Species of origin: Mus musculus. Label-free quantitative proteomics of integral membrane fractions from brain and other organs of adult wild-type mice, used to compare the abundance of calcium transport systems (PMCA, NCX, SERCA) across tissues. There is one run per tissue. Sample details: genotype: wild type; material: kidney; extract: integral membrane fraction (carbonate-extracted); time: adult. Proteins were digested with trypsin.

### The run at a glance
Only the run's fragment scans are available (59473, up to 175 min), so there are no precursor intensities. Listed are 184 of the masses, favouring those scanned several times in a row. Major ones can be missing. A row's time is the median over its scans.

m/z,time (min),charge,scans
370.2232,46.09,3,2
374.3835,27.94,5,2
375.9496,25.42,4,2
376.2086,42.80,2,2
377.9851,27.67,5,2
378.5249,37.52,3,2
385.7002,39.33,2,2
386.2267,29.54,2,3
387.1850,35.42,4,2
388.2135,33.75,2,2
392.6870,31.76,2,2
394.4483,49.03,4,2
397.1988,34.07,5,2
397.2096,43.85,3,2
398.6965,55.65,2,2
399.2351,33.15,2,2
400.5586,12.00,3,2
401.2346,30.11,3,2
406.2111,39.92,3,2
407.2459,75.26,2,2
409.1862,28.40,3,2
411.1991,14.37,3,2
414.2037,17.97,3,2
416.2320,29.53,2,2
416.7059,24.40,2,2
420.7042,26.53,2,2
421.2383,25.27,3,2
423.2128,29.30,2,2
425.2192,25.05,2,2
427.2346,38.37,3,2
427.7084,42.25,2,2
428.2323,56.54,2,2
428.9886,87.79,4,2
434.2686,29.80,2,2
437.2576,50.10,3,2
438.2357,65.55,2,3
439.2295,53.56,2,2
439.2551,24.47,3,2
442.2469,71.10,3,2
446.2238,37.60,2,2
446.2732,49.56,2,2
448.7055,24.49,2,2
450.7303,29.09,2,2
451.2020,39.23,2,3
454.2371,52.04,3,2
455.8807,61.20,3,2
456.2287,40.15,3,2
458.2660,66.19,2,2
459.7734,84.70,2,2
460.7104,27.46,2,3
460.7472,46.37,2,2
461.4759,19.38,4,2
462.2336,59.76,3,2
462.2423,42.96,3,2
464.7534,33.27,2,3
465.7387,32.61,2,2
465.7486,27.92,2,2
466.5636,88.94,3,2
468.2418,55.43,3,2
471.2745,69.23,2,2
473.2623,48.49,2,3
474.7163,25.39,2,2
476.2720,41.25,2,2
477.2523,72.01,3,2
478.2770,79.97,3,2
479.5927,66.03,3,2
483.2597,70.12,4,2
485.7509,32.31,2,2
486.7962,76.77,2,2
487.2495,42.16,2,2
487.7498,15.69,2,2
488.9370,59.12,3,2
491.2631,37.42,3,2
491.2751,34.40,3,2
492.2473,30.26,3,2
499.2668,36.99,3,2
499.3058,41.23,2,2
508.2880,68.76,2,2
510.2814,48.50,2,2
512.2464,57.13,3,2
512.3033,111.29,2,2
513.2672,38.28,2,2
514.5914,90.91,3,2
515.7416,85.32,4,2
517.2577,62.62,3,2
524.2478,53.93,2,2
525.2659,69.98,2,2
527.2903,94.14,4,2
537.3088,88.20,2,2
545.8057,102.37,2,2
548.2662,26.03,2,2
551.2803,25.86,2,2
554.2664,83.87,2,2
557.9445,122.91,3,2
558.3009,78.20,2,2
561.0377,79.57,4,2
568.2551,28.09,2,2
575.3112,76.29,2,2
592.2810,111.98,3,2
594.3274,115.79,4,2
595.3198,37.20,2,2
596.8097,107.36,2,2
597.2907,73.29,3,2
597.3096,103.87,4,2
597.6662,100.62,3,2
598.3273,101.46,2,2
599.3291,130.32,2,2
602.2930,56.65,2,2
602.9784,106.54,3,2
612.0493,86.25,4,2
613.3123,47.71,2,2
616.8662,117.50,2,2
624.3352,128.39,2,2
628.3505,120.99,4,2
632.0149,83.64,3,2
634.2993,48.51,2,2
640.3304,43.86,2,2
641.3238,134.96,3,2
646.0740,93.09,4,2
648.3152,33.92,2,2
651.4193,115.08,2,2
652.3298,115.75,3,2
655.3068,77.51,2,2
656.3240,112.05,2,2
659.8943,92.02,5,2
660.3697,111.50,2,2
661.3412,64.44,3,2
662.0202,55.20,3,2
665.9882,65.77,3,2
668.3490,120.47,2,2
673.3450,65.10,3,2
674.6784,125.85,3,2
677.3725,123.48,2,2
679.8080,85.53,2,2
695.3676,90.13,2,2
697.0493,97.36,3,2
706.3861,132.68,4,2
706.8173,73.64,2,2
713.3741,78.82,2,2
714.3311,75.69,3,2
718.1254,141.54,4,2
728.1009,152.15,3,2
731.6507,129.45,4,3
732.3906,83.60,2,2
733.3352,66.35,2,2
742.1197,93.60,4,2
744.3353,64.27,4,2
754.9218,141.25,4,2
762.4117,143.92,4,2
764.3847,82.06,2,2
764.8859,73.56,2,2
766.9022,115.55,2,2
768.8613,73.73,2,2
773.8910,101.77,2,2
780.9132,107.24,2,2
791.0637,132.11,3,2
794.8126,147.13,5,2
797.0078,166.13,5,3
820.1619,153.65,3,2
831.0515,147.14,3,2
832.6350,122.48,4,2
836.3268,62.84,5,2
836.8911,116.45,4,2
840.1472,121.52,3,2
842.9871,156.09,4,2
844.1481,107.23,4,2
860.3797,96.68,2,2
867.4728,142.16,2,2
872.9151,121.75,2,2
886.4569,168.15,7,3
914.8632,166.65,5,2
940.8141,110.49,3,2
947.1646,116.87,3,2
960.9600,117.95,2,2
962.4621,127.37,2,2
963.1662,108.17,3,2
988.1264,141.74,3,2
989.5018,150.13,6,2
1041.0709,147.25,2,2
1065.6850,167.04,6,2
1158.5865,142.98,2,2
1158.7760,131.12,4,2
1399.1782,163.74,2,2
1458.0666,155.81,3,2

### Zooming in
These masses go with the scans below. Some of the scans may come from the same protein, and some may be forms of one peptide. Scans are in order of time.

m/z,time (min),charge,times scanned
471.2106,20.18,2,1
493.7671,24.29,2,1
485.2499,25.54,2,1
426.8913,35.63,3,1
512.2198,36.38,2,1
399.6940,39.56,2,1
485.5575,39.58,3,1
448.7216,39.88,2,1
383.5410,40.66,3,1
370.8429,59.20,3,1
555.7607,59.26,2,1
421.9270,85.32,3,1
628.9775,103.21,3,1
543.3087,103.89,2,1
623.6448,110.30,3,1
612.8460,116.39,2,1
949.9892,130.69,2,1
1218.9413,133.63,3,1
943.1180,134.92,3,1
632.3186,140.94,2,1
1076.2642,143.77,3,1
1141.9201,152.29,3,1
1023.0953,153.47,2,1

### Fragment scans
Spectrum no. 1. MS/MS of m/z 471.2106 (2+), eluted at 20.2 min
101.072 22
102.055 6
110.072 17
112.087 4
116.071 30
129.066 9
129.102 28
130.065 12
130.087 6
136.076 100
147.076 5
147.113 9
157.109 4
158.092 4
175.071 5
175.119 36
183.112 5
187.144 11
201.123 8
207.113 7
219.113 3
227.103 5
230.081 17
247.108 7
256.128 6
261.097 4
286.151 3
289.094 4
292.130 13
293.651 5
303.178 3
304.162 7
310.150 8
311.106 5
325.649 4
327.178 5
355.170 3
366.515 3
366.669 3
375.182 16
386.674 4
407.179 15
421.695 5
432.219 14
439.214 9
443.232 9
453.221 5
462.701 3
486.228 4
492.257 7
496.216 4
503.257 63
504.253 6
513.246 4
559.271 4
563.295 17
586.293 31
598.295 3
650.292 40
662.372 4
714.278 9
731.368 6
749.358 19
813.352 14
Assignment: GAYM(+15.99)AQER (0.99)
Explained peaks: y1 (175.119), y2 (304.162), y3 (432.219), y4 (503.257), y5 (650.292), y5²⁺ (325.649), y6 (813.352), y6²⁺ (407.179), b2 (129.066), b3 (292.130), y1-H2O (157.109), y1-NH3 (158.092), y2-H2O (286.151), y4-NH3 (486.228), y5-CH4SO (586.293), y5-CH4SO²⁺ (293.651), y6-CH4SO (749.358), y6-CH4SO²⁺ (375.182), a2 (101.072), parent-CH4SO²⁺ (439.214), parent-NH3²⁺ (462.701), int(YM(+15.99)) (311.106), imm(E) (102.055), imm(R-NH3) (112.087), imm(Y) (136.076)

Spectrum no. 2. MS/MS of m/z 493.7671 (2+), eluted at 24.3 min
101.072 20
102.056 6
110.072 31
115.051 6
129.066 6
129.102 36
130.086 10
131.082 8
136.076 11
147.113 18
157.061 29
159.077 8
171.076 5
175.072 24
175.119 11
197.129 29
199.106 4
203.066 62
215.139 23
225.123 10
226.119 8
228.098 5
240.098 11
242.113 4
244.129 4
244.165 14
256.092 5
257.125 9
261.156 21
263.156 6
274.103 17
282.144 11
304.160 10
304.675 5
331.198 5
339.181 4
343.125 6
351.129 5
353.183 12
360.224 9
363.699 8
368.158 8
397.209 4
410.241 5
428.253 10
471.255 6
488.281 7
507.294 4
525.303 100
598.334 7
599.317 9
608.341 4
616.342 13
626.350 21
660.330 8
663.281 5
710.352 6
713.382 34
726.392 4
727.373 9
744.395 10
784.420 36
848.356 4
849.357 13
Assignment: ELQQQVNK (0.99)
Explained peaks: y1 (147.113), y2 (261.156), y3 (360.224), y4 (488.281), y5 (616.342), y6 (744.395), y1-H2O (129.102), y1-NH3 (130.086), y2-NH3 (244.129), y4-NH3 (471.255), y5-NH3 (599.317), y6-NH3 (727.373), b2-H2O (225.123), b3-H2O (353.183), a1 (102.056), a2 (215.139), imm(Q) (101.072)

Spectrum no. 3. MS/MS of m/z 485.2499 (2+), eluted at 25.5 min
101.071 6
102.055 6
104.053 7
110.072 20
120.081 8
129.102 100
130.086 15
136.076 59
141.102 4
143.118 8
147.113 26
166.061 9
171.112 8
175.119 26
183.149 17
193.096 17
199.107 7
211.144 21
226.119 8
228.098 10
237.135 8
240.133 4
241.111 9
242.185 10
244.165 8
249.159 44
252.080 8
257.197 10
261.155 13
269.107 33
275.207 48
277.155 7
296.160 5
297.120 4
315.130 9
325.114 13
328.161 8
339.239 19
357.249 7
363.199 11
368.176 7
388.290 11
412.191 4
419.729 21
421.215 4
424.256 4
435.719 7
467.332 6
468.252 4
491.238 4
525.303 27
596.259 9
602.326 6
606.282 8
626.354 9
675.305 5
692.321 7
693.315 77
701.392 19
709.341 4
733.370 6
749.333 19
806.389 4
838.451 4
Assignment: MHVNNINK (0.99)
Explained peaks: y1 (147.113), y2 (261.155), y5 (602.326), y6 (701.392), y7 (838.451), y7²⁺ (419.729), b2 (269.107), b3 (368.176), b5 (596.259), b6 (709.341), b7²⁺ (412.191), y1-H2O (129.102), y1-NH3 (130.086), b6-NH3 (692.321), a2 (241.111), int(VNN) (328.161), imm(M) (104.053), imm(H) (110.072)

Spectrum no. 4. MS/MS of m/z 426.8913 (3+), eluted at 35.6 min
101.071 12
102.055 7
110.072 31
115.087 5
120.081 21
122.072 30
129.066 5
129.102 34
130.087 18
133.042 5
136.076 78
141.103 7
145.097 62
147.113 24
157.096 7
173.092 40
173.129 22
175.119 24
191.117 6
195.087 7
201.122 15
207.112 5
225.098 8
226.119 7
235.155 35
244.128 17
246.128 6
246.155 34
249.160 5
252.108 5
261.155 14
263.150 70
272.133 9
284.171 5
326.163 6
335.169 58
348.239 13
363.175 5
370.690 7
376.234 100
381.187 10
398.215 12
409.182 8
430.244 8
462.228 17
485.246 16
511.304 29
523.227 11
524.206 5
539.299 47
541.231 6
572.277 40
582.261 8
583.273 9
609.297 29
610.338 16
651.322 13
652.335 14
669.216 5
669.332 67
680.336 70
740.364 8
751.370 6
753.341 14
Assignment: (+27.99)-HIIFAPSSHNK (0.80)
Explained peaks: y1 (147.113), y2 (261.155), y3 (398.215), y4 (485.246), y5 (572.277), y6 (669.332), y6²⁺ (335.169), y7 (740.364), y7²⁺ (370.690), b4 (539.299), b5 (610.338), y1-H2O (129.102), y1-NH3 (130.087), y2-NH3 (244.128), y3-NH3 (381.187), y6-H2O (651.322), y6-H2O²⁺ (326.163), a4 (511.304), int(PSSH) (409.182), int(PSSHN) (523.227), imm(H) (110.072), imm(F) (120.081)

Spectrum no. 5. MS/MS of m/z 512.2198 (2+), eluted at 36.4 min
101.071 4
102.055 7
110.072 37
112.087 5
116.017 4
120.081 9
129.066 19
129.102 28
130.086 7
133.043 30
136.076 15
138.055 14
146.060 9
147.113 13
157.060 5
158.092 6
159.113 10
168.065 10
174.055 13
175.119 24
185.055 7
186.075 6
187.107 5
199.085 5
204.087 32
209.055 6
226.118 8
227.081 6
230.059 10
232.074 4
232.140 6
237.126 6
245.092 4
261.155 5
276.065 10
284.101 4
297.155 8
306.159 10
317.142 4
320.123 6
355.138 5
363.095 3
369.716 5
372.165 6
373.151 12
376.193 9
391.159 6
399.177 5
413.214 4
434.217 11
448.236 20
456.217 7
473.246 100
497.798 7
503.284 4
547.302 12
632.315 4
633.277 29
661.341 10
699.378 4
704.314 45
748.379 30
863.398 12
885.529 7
Assignment: C(+57.02)DSNLQMR (0.99)
Explained peaks: y1 (175.119), y2 (306.159), y3 (434.217), y4 (547.302), y5 (661.341), y6 (748.379), y7 (863.398), b2 (276.065), b3 (363.095), y1-NH3 (158.092), a1 (133.043), imm(Q) (101.071), imm(R-NH3) (112.087)

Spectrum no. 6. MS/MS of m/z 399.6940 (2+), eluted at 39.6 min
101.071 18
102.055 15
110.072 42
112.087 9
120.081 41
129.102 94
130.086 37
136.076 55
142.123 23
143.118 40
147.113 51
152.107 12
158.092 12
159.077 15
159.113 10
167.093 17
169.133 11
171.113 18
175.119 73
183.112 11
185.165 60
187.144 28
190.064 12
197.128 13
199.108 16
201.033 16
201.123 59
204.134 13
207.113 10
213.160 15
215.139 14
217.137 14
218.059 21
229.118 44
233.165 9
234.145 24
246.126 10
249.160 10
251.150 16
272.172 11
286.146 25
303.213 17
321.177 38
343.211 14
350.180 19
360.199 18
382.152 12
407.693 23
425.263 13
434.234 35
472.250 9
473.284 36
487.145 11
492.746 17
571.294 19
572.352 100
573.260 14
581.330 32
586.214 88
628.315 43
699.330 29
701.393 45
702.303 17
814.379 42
Assignment: GC(+57.02)FISSK (0.90)
Explained peaks: y1 (147.113), y2 (234.145), y3 (321.177), y5 (581.330), b2 (218.059), y1-H2O (129.102), y1-NH3 (130.086), a2 (190.064), imm(F) (120.081)
Likely co-fragmented peptide: LTGLDAGHSATR (3+, m/z 400.21): y1 (175.119), b2 (215.139), y4 (434.234), y5 (571.294), y6 (628.315), y8 (814.379)

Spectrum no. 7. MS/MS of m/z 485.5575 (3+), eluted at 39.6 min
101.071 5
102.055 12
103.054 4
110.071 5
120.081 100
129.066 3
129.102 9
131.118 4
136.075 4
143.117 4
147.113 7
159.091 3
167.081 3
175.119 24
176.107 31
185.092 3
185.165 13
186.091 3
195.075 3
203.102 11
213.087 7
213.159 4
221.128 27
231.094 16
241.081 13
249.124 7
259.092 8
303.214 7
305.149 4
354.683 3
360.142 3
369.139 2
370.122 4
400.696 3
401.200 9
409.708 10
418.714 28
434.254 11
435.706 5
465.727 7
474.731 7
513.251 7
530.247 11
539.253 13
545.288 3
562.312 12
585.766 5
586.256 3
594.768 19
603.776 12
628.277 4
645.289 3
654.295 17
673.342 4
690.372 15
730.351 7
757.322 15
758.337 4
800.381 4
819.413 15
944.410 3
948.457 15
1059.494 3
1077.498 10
Assignment: FTEEEEQQMKR (0.99)
Explained peaks: y1 (175.119), y2 (303.214), y3 (434.254), y4 (562.312), y5 (690.372), y6 (819.413), y7 (948.457), y7²⁺ (474.731), y8 (1077.498), y8²⁺ (539.253), y9²⁺ (603.776), y10²⁺ (654.295), b2 (249.124), y4-NH3 (545.288), y5-NH3 (673.342), y7-H2O²⁺ (465.727), y8-H2O (1059.494), y8-H2O²⁺ (530.247), y9-H2O²⁺ (594.768), y10-H2O²⁺ (645.289), a2 (221.128), int(EE-H2O) (241.081), int(EE) (259.092), int(TEE) (360.142), imm(Q) (101.071), imm(E) (102.055), imm(F) (120.081)

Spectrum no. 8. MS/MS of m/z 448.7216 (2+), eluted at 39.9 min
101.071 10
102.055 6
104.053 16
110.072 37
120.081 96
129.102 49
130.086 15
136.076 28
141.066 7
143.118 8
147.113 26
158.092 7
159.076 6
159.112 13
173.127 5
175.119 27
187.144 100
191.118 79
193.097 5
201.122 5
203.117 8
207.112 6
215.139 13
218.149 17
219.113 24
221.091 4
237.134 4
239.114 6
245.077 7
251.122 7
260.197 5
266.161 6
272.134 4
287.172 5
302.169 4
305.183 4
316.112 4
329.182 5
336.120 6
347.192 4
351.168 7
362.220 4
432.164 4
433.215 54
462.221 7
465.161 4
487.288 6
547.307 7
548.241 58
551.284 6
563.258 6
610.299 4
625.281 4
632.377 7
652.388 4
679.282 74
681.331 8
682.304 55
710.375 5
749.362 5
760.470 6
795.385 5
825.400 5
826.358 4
Assignment: TLGYDEAK (0.99)
Explained peaks: y1 (147.113), y2 (218.149), y3 (347.192), y4 (462.221), y5 (625.281), y6 (682.304), y7 (795.385), b2 (215.139), y1-H2O (129.102), y1-NH3 (130.086), y2-NH3 (201.122), y3-H2O (329.182), a2 (187.144), int(DEA) (316.112), int(GYD) (336.120), int(GYDE) (465.161), imm(E) (102.055), imm(Y) (136.076)

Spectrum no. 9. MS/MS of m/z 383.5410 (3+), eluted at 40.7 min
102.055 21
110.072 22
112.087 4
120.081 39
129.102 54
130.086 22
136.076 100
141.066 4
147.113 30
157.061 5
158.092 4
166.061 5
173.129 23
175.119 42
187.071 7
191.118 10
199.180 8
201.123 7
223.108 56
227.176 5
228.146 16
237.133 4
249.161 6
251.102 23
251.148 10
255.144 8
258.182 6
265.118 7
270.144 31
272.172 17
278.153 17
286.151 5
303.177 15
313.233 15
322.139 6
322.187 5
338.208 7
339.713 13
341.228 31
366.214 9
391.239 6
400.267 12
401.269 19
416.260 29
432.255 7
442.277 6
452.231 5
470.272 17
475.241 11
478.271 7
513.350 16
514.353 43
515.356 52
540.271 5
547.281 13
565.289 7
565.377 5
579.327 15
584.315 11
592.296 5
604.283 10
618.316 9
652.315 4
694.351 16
Assignment: RALENSSIMK (0.99)
Explained peaks: y1 (147.113), y2 (278.153), y3 (391.239), y4 (478.271), b2 (228.146), b3 (341.228), b4 (470.272), b5 (584.315), y1-H2O (129.102), y1-NH3 (130.086), y8-H2O²⁺ (452.231), a3 (313.233), a4 (442.277), imm(E) (102.055), imm(R-NH3) (112.087)

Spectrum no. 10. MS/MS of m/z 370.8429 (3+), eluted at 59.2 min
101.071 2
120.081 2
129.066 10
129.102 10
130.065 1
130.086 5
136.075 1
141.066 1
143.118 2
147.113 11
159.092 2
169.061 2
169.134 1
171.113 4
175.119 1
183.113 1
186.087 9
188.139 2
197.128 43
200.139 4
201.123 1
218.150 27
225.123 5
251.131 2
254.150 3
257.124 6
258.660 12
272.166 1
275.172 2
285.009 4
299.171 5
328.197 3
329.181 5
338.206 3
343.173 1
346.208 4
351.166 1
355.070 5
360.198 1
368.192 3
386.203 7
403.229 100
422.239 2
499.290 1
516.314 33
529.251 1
Assignment: REGWC(+57.02)FGAK (0.99)
Explained peaks: y1 (147.113), y2 (218.150), y3 (275.172), y4 (422.239), b3 (343.173), b4 (529.251), y1-H2O (129.102), y1-NH3 (130.086), y2-H2O (200.139), y2-NH3 (201.123), imm(F) (120.081), imm(W) (159.092)

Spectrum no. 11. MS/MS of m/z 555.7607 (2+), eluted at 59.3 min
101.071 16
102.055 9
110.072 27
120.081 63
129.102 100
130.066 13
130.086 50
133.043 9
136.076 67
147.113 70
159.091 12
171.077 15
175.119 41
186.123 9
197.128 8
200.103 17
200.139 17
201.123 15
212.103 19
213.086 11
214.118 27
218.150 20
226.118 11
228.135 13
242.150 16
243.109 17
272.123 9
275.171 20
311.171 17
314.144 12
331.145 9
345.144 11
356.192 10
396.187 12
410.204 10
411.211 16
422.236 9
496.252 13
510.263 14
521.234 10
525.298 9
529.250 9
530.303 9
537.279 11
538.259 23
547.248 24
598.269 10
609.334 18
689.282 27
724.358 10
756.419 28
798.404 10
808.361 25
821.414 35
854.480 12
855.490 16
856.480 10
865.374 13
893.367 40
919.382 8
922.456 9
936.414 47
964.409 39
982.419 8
The same neutral mass as scan 10, at another charge and at about the same time. The peaks in common include scan 10's b4, y1, y2, y3 and y4.
Assignment: REGWC(+57.02)FGAK (0.99)
Explained peaks: y1 (147.113), y2 (218.150), y3 (275.171), y4 (422.236), b4 (529.250), b5 (689.282), b5²⁺ (345.144), b7 (893.367), b8 (964.409), y1-H2O (129.102), y1-NH3 (130.086), y2-H2O (200.139), y2-NH3 (201.123), y8-H2O (936.414), a7 (865.374), parent-NH3²⁺ (547.248), imm(E) (102.055), imm(F) (120.081), imm(C(cam)) (133.043), imm(W) (159.091)

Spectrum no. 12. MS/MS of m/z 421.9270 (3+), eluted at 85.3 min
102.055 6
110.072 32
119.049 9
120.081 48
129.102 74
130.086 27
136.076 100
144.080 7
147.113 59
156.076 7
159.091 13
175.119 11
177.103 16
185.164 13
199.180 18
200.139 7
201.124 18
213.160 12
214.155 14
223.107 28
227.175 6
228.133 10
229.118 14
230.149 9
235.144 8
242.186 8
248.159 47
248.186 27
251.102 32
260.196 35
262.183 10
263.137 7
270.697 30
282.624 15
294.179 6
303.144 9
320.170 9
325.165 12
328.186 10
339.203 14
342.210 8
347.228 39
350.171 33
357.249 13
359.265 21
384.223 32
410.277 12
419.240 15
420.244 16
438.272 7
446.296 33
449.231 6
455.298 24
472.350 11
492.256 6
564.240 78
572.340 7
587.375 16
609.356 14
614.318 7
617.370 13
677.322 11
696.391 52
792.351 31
Assignment: LKK(+57.02)IYDVLSK (0.55)
Explained peaks: y1 (147.113), y3 (347.228), y4 (446.296), y7²⁺ (419.240), b2 (242.186), b3²⁺ (214.155), b4²⁺ (270.697), y1-H2O (129.102), y1-NH3 (130.086), b3-NH3 (410.277), b4-NH3²⁺ (262.183), int(DVL) (328.186), imm(Y) (136.076)

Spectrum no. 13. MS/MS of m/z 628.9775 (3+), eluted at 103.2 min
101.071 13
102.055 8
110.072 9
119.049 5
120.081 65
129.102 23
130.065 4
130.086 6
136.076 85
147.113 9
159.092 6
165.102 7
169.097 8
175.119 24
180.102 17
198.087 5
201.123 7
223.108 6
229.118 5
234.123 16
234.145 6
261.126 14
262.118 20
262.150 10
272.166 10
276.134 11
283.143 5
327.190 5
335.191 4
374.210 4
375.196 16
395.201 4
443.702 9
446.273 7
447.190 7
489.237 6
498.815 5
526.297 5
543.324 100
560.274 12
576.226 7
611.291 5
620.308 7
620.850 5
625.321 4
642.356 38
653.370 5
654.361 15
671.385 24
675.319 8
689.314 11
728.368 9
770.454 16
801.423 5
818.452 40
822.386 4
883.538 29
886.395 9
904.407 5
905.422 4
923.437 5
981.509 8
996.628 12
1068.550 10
Assignment: LM(+15.99)IDAEQSYFQPAISR (0.99)
Explained peaks: y1 (175.119), y2 (262.150), y4 (446.273), y5 (543.324), y5²⁺ (272.166), y6 (671.385), y7 (818.452), y8 (981.509), y9 (1068.550), b2 (261.126), b3 (374.210), b4 (489.237), b5 (560.274), b6 (689.314), b8 (904.407), y5-NH3 (526.297), y6-H2O (653.370), y6-NH3 (654.361), y6-H2O²⁺ (327.190), y7-NH3 (801.423), b6-CH4SO (625.321), b8-H2O (886.395), int(PA) (169.097), int(IS) (201.123), int(ID) (229.118), int(FQ) (276.134), int(M(+15.99)IDA) (447.190), imm(Q) (101.071), imm(E) (102.055), imm(F) (120.081), imm(Y) (136.076)

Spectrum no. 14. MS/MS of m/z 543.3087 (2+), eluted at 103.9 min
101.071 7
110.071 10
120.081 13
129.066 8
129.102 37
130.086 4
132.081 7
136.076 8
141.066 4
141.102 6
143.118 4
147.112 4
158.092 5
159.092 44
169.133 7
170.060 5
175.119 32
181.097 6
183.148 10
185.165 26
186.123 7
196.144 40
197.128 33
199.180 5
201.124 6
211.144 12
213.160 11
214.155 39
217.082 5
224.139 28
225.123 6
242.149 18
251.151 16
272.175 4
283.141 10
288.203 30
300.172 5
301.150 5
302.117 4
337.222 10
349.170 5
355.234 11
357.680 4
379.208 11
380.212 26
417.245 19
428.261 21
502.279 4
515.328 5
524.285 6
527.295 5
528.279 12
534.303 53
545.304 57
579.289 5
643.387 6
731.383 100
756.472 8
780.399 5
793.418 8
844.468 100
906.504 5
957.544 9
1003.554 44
Assignment: QLLWQELR (0.99)
Explained peaks: y1 (175.119), y2 (288.203), y3 (417.245), y4 (545.304), y5 (731.383), y6 (844.468), y7 (957.544), b2 (242.149), b3 (355.234), y1-NH3 (158.092), y4-H2O (527.295), y4-NH3 (528.279), y5-NH3²⁺ (357.680), b2-H2O (224.139), b2-NH3 (225.123), b3-H2O (337.222), b4-NH3 (524.285), b6-H2O (780.399), a1 (101.071), a2 (214.155), parent-H2O²⁺ (534.303), int(LW-CO) (272.175), int(LW) (300.172), imm(W) (159.092)

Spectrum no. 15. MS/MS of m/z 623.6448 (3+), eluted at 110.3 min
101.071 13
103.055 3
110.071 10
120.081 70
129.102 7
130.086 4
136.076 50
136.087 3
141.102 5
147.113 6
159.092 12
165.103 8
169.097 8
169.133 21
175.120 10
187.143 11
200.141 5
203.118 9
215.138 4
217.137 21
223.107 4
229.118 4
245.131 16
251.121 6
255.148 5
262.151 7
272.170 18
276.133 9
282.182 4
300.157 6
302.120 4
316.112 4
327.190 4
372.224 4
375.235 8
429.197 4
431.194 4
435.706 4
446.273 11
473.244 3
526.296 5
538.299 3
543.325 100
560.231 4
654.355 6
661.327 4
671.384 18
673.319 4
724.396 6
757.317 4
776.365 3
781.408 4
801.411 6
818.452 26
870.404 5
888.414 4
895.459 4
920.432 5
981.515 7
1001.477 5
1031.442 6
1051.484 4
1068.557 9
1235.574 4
Against scan 13, the neutral mass is about 16.00 Da lighter. Recurring here: that scan's y2, y4, y5, y5²⁺, y6, y7, y8 and y9. Shifted by that mass: scan 13's b2 to 245.131, b4 to 473.244, b6 to 673.319, b8 to 888.414.
Assignment: LMIDAEQSYFQPAISR (0.99)
Explained peaks: y1 (175.120), y2 (262.151), y3 (375.235), y4 (446.273), y5 (543.325), y5²⁺ (272.170), y6 (671.384), y7 (818.452), y8 (981.515), y9 (1068.557), b2 (245.131), b4 (473.244), b6 (673.319), b8 (888.414), b9 (1051.484), y5-NH3 (526.296), y6-NH3 (654.355), y6-H2O²⁺ (327.190), b8-H2O (870.404), a2 (217.137), int(PA-CO) (141.102), int(PA) (169.097), int(ID) (229.118), int(FQ) (276.133), int(PAI) (282.182), int(IDA) (300.157), int(DAE) (316.112), int(IDAE) (429.197), int(MIDA) (431.194), imm(Q) (101.071), imm(F) (120.081), imm(Y) (136.076)

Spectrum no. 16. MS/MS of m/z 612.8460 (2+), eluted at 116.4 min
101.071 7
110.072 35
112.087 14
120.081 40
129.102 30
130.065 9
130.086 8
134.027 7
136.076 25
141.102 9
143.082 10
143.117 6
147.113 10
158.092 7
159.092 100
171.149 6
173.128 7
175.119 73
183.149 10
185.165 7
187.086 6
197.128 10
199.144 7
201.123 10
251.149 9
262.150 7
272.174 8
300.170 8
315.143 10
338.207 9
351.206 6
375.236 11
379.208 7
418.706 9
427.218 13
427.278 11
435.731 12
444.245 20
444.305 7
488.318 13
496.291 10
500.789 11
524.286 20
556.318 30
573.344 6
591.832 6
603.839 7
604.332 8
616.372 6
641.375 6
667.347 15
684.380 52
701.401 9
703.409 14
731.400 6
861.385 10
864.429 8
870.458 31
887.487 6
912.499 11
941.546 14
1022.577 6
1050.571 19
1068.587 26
Assignment: (-17.03)-QLLWQELRR (0.99)
Explained peaks: y1 (175.119), y3 (444.305), y4 (573.344), y5 (701.401), y5²⁺ (351.206), y6 (887.487), y6²⁺ (444.245), y7²⁺ (500.789), b3 (338.207), b4 (524.286), b8 (1050.571), y1-NH3 (158.092), y3-NH3 (427.278), y4-NH3 (556.318), y5-NH3 (684.380), y6-NH3 (870.458), y6-NH3²⁺ (435.731), a2 (197.128), a4 (496.291), a8 (1022.577), parent-H2O²⁺ (603.839), parent-NH3²⁺ (604.332), int(LW-CO) (272.174), int(LW) (300.170), int(WQ) (315.143), imm(Q) (101.071), imm(R-NH3) (112.087), imm(W) (159.092)

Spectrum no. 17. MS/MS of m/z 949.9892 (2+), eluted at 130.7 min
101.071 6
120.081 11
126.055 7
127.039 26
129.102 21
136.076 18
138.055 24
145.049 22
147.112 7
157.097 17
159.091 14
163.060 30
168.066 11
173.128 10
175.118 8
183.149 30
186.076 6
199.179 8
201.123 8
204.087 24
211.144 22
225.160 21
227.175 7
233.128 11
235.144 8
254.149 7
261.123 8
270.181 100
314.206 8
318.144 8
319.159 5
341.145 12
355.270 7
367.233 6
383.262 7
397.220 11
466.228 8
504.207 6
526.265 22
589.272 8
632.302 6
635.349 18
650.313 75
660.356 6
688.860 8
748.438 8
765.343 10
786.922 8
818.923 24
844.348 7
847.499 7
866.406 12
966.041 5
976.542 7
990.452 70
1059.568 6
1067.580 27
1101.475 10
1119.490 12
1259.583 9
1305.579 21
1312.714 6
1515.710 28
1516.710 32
Assignment: YVPYGPVM(+15.99)EVLPYLSR (0.90)
Explained peaks: y1 (175.118), y5 (635.349), y6 (748.438), y7 (847.499), y8 (976.542), y11²⁺ (660.356), y12²⁺ (688.860), y14²⁺ (818.923), y12-CH4SO (1312.714), y14-CH4SO²⁺ (786.922), a2 (235.144), imm(Y) (136.076)
Likely co-fragmented peptide: GVILPIWEPQDPSFGDK (2+, m/z 949.49): y1 (147.112), b2 (157.097), b3 (270.181), y3 (319.159), b4 (383.262), y4 (466.228), y6 (650.313), y7 (765.343), y9 (990.452), y10 (1119.490), y13 (1515.710)

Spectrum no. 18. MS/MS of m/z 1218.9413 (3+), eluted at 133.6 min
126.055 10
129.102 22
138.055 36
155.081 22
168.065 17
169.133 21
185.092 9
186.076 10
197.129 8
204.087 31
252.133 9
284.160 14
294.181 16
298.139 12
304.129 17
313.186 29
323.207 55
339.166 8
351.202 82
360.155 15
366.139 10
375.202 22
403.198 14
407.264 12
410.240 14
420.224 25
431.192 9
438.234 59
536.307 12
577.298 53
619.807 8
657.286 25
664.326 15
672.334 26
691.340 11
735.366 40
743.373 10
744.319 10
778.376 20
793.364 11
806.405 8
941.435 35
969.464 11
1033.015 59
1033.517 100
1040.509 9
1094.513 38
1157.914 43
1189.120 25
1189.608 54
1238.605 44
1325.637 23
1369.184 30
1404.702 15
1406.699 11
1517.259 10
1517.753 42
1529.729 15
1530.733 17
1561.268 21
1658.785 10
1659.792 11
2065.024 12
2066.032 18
Assignment: (+42.01)-AAPGPVSPEAPFDPSKPPVIEGFSPTVYSNPEGFK (0.85)
Explained peaks: y2 (294.181), y3 (351.202), y5 (577.298), y6 (691.340), y7 (778.376), y8 (941.435), y9 (1040.509), y11 (1238.605), y11²⁺ (619.807), y12 (1325.637), y14 (1529.729), y19 (2065.024), y19²⁺ (1033.015), y28²⁺ (1517.259), b2 (185.092), b4 (339.166), y1-H2O (129.102), int(PGP) (252.133), int(PVS) (284.160), int(PEA) (298.139), int(PSK) (313.186), int(KPP) (323.207), int(PFD) (360.155), int(PPVI) (407.264), int(PSKP) (410.240), int(APFD) (431.192), int(PGPVS) (438.234), int(PPVIE) (536.307), int(PEAPFD) (657.286), int(PFDPSK) (672.334), y19²⁺ 13C (1033.517), y14 13C (1530.733), y19 13C (2066.032)

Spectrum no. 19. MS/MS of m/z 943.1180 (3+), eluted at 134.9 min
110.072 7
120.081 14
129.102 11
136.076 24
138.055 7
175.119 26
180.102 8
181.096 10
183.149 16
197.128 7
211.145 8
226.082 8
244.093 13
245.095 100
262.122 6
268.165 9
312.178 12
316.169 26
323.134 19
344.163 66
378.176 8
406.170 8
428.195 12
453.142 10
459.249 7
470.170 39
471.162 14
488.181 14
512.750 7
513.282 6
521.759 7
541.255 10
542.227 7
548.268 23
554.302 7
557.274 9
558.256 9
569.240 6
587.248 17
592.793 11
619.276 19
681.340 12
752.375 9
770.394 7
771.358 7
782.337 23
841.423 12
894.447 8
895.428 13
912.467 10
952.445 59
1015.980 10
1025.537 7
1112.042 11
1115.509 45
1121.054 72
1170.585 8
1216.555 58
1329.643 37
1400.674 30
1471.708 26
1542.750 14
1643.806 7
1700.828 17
Assignment: ENPM(+15.99)VPIGC(+57.02)LGTAAALTYGLYC(+57.02)FHR (0.99)
Explained peaks: y1 (175.119), y2 (312.178), y3 (459.249), y4 (619.276), y5 (782.337), y6 (895.428), y7 (952.445), y8 (1115.509), y8²⁺ (558.256), y9 (1216.555), y10 (1329.643), y11 (1400.674), y12 (1471.708), y13 (1542.750), y14 (1643.806), y15 (1700.828), y18²⁺ (1015.980), y20²⁺ (1121.054), y21²⁺ (1170.585), b2 (244.093), b4 (488.181), b5 (587.248), y20-H2O²⁺ (1112.042), b2-H2O (226.082), b3-H2O (323.134), b4-H2O (470.170), b5-H2O (569.240), int(PI-CO) (183.149), int(VP) (197.128), int(PI) (211.145), int(PM(+15.99)) (245.095), int(PIG) (268.165), int(PM(+15.99)V) (344.163), int(PIGC(+57.02)) (428.195), int(PM(+15.99)VPI) (554.302), imm(H) (110.072), imm(F) (120.081), imm(Y) (136.076)

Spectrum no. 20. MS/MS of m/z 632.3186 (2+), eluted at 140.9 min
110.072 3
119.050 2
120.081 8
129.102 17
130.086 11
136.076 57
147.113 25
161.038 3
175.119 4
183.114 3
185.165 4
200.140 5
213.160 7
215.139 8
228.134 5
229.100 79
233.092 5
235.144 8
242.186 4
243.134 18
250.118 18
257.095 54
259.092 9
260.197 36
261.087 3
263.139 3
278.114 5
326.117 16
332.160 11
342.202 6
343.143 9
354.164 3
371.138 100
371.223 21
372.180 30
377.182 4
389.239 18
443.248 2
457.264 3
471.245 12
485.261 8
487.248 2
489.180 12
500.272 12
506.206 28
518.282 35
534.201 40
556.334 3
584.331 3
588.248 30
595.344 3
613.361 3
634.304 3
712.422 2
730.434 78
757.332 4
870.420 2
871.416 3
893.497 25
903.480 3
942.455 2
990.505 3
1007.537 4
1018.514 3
Assignment: C(+39.99)LNYVLEELK (0.75)
Explained peaks: y1 (147.113), y2 (260.197), y3 (389.239), y4 (518.282), y6 (730.434), y7 (893.497), y8 (1007.537), b2 (257.095), b3 (371.138), b4 (534.201), y1-H2O (129.102), y1-NH3 (130.086), y2-H2O (242.186), y4-H2O (500.272), y5-H2O (613.361), y6-H2O (712.422), y8-NH3 (990.505), a2 (229.100), a3 (343.143), a4 (506.206), int(VL-CO) (185.165), int(LN-CO) (200.140), int(VL) (213.160), int(LE-CO) (215.139), int(LN) (228.134), int(YV-CO) (235.144), int(LE) (243.134), int(NY-CO) (250.118), int(EE) (259.092), int(YV) (263.139), int(NY) (278.114), int(VLE) (342.202), int(LEE-H2O) (354.164), int(LEE) (372.180), int(NYV) (377.182), int(VLEE) (471.245), int(LEEL) (485.261), imm(Y) (136.076)

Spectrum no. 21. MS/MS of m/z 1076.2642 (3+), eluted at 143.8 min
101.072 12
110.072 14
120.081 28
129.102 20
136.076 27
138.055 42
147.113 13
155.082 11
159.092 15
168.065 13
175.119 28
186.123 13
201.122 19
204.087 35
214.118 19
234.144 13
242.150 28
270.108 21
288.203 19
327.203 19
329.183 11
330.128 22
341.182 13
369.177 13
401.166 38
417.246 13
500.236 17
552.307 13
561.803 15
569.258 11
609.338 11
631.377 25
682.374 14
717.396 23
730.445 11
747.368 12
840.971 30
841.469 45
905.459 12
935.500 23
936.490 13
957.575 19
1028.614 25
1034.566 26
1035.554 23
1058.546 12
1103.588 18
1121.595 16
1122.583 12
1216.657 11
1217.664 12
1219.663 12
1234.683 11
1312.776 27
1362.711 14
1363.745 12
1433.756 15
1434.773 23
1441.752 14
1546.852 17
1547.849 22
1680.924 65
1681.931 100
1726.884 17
Assignment: SLAHLALNDVSLQALPGDVGNLANLVTLELR (0.99)
Explained peaks: y1 (175.119), y2 (288.203), y3 (417.246), y5 (631.377), y6 (730.445), y8 (957.575), y9 (1028.614), y12 (1312.776), y16 (1680.924), y16²⁺ (840.971), b2 (201.122), b9 (935.500), b10 (1034.566), b11 (1121.595), b12 (1234.683), b14 (1433.756), b14²⁺ (717.396), b15 (1546.852), b11-H2O (1103.588), b12-H2O (1216.657), b12-NH3 (1217.664), b12-NH3²⁺ (609.338), int(PGD) (270.108), int(NLV) (327.203), int(SLQ) (329.183), int(PGDV) (369.177), imm(Q) (101.072), imm(H) (110.072), y16²⁺ 13C (841.469), b15 13C (1547.849), y16 13C (1681.931)

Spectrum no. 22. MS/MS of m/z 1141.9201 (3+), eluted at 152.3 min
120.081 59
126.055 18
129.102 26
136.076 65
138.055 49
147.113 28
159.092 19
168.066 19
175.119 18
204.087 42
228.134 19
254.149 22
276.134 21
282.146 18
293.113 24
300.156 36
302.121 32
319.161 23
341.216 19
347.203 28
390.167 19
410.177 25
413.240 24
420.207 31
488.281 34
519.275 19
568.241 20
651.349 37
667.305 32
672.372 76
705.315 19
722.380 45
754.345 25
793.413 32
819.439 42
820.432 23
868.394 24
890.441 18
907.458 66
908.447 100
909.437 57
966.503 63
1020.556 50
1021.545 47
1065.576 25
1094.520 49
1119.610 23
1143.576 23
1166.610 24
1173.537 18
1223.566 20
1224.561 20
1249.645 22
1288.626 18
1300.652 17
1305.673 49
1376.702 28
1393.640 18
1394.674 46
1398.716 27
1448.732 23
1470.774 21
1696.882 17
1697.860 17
Assignment: YEFQVSPVGDGLAALGTLVLGLEWPYEVTN(+0.98)GK (0.85)
Explained peaks: y1 (147.113), y3 (319.161), y4 (420.207), y5 (519.275), y8 (908.447), y9 (1094.520), y10 (1223.566), y12 (1393.640), b2 (293.113), b4 (568.241), b5 (667.305), b6 (754.345), y1-H2O (129.102), y8-H2O (890.441), int(PVG) (254.149), int(GLE-H2O) (282.146), int(GLE) (300.156), int(PYE) (390.167), int(LGLE) (413.240), imm(F) (120.081), imm(Y) (136.076), imm(W) (159.092), y10 13C (1224.561)

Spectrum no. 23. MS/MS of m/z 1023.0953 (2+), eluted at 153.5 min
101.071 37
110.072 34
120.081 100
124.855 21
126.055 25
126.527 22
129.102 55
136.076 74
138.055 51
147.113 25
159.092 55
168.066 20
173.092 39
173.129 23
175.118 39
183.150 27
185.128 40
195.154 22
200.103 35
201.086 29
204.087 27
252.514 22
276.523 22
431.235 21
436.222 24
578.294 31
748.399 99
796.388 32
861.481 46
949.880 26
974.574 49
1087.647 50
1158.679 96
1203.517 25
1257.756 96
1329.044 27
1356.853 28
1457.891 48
Assignment: IAAQGFTVVAILLGLAASAMK (0.99)
Explained peaks: y1 (147.113), y4 (436.222), y6 (578.294), y8 (748.399), y9 (861.481), y10 (974.574), y11 (1087.647), y12 (1158.679), y13 (1257.756), y15 (1457.891), b2 (185.128), y1-H2O (129.102), int(AQ) (200.103), imm(Q) (101.071), imm(F) (120.081)

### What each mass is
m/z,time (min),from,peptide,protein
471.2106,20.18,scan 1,GAYM(+15.99)AQER,Prodh
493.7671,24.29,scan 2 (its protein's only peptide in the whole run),ELQQQVNK,Abca13 (rests on one peptide)
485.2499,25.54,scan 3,MHVNNINK,Naalad2
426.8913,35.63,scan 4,(+27.99)-HIIFAPSSHNK (uncertain),"Naalad2, if the peptide is right"
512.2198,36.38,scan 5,C(+57.02)DSNLQMR,Itga3
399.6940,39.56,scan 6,GC(+57.02)FISSK,Jam3
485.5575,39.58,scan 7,FTEEEEQQMKR,Prodh
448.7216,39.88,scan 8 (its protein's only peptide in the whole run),TLGYDEAK,Espn (rests on one peptide)
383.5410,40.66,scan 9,RALENSSIMK,Prodh
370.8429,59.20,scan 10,REGWC(+57.02)FGAK,Prodh
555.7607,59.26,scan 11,REGWC(+57.02)FGAK,Prodh
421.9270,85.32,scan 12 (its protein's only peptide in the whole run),LKK(+57.02)IYDVLSK (uncertain),"Tex15, if the peptide is right (rests on one peptide)"
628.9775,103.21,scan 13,LM(+15.99)IDAEQSYFQPAISR,Prodh
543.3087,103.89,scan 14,QLLWQELR,Prodh
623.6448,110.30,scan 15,LMIDAEQSYFQPAISR,Prodh
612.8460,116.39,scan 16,(-17.03)-QLLWQELRR,Prodh
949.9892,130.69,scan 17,YVPYGPVM(+15.99)EVLPYLSR,Prodh
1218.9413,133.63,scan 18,(+42.01)-AAPGPVSPEAPFDPSKPPVIEGFSPTVYSNPEGFK,Higd2a
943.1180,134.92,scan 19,ENPM(+15.99)VPIGC(+57.02)LGTAAALTYGLYC(+57.02)FHR,Higd2a
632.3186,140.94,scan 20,C(+39.99)LNYVLEELK (uncertain),"Prodh, if the peptide is right"
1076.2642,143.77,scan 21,SLAHLALNDVSLQALPGDVGNLANLVTLELR,Scrib
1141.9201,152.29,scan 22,YEFQVSPVGDGLAALGTLVLGLEWPYEVTN(+0.98)GK,Itga3
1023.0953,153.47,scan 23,IAAQGFTVVAILLGLAASAMK,Higd2a

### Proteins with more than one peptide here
- Scans 1, 7, 9, 10, 11, 13, 14, 15, 16 and 17: 8 peptides of Proline dehydrogenase 1, mitochondrial (Prodh, Q9WU79). These scans cover residues 347-357, 376-391, 431-439, 443-450, 547-572 and 579-587 of its 599 residues. Scan 20 may belong here too.
- Scans 5 and 22: 2 peptides of Integrin alpha-3 (Itga3, Q62470). These scans cover residues 622-629 and 799-830 of its 1053 residues.
- Scans 18, 19 and 23: 3 peptides of HIG1 domain family member 2A (Higd2a, Q9CQJ1). These scans cover residues 2-36, 45-69 and 83-103 of its 106 residues.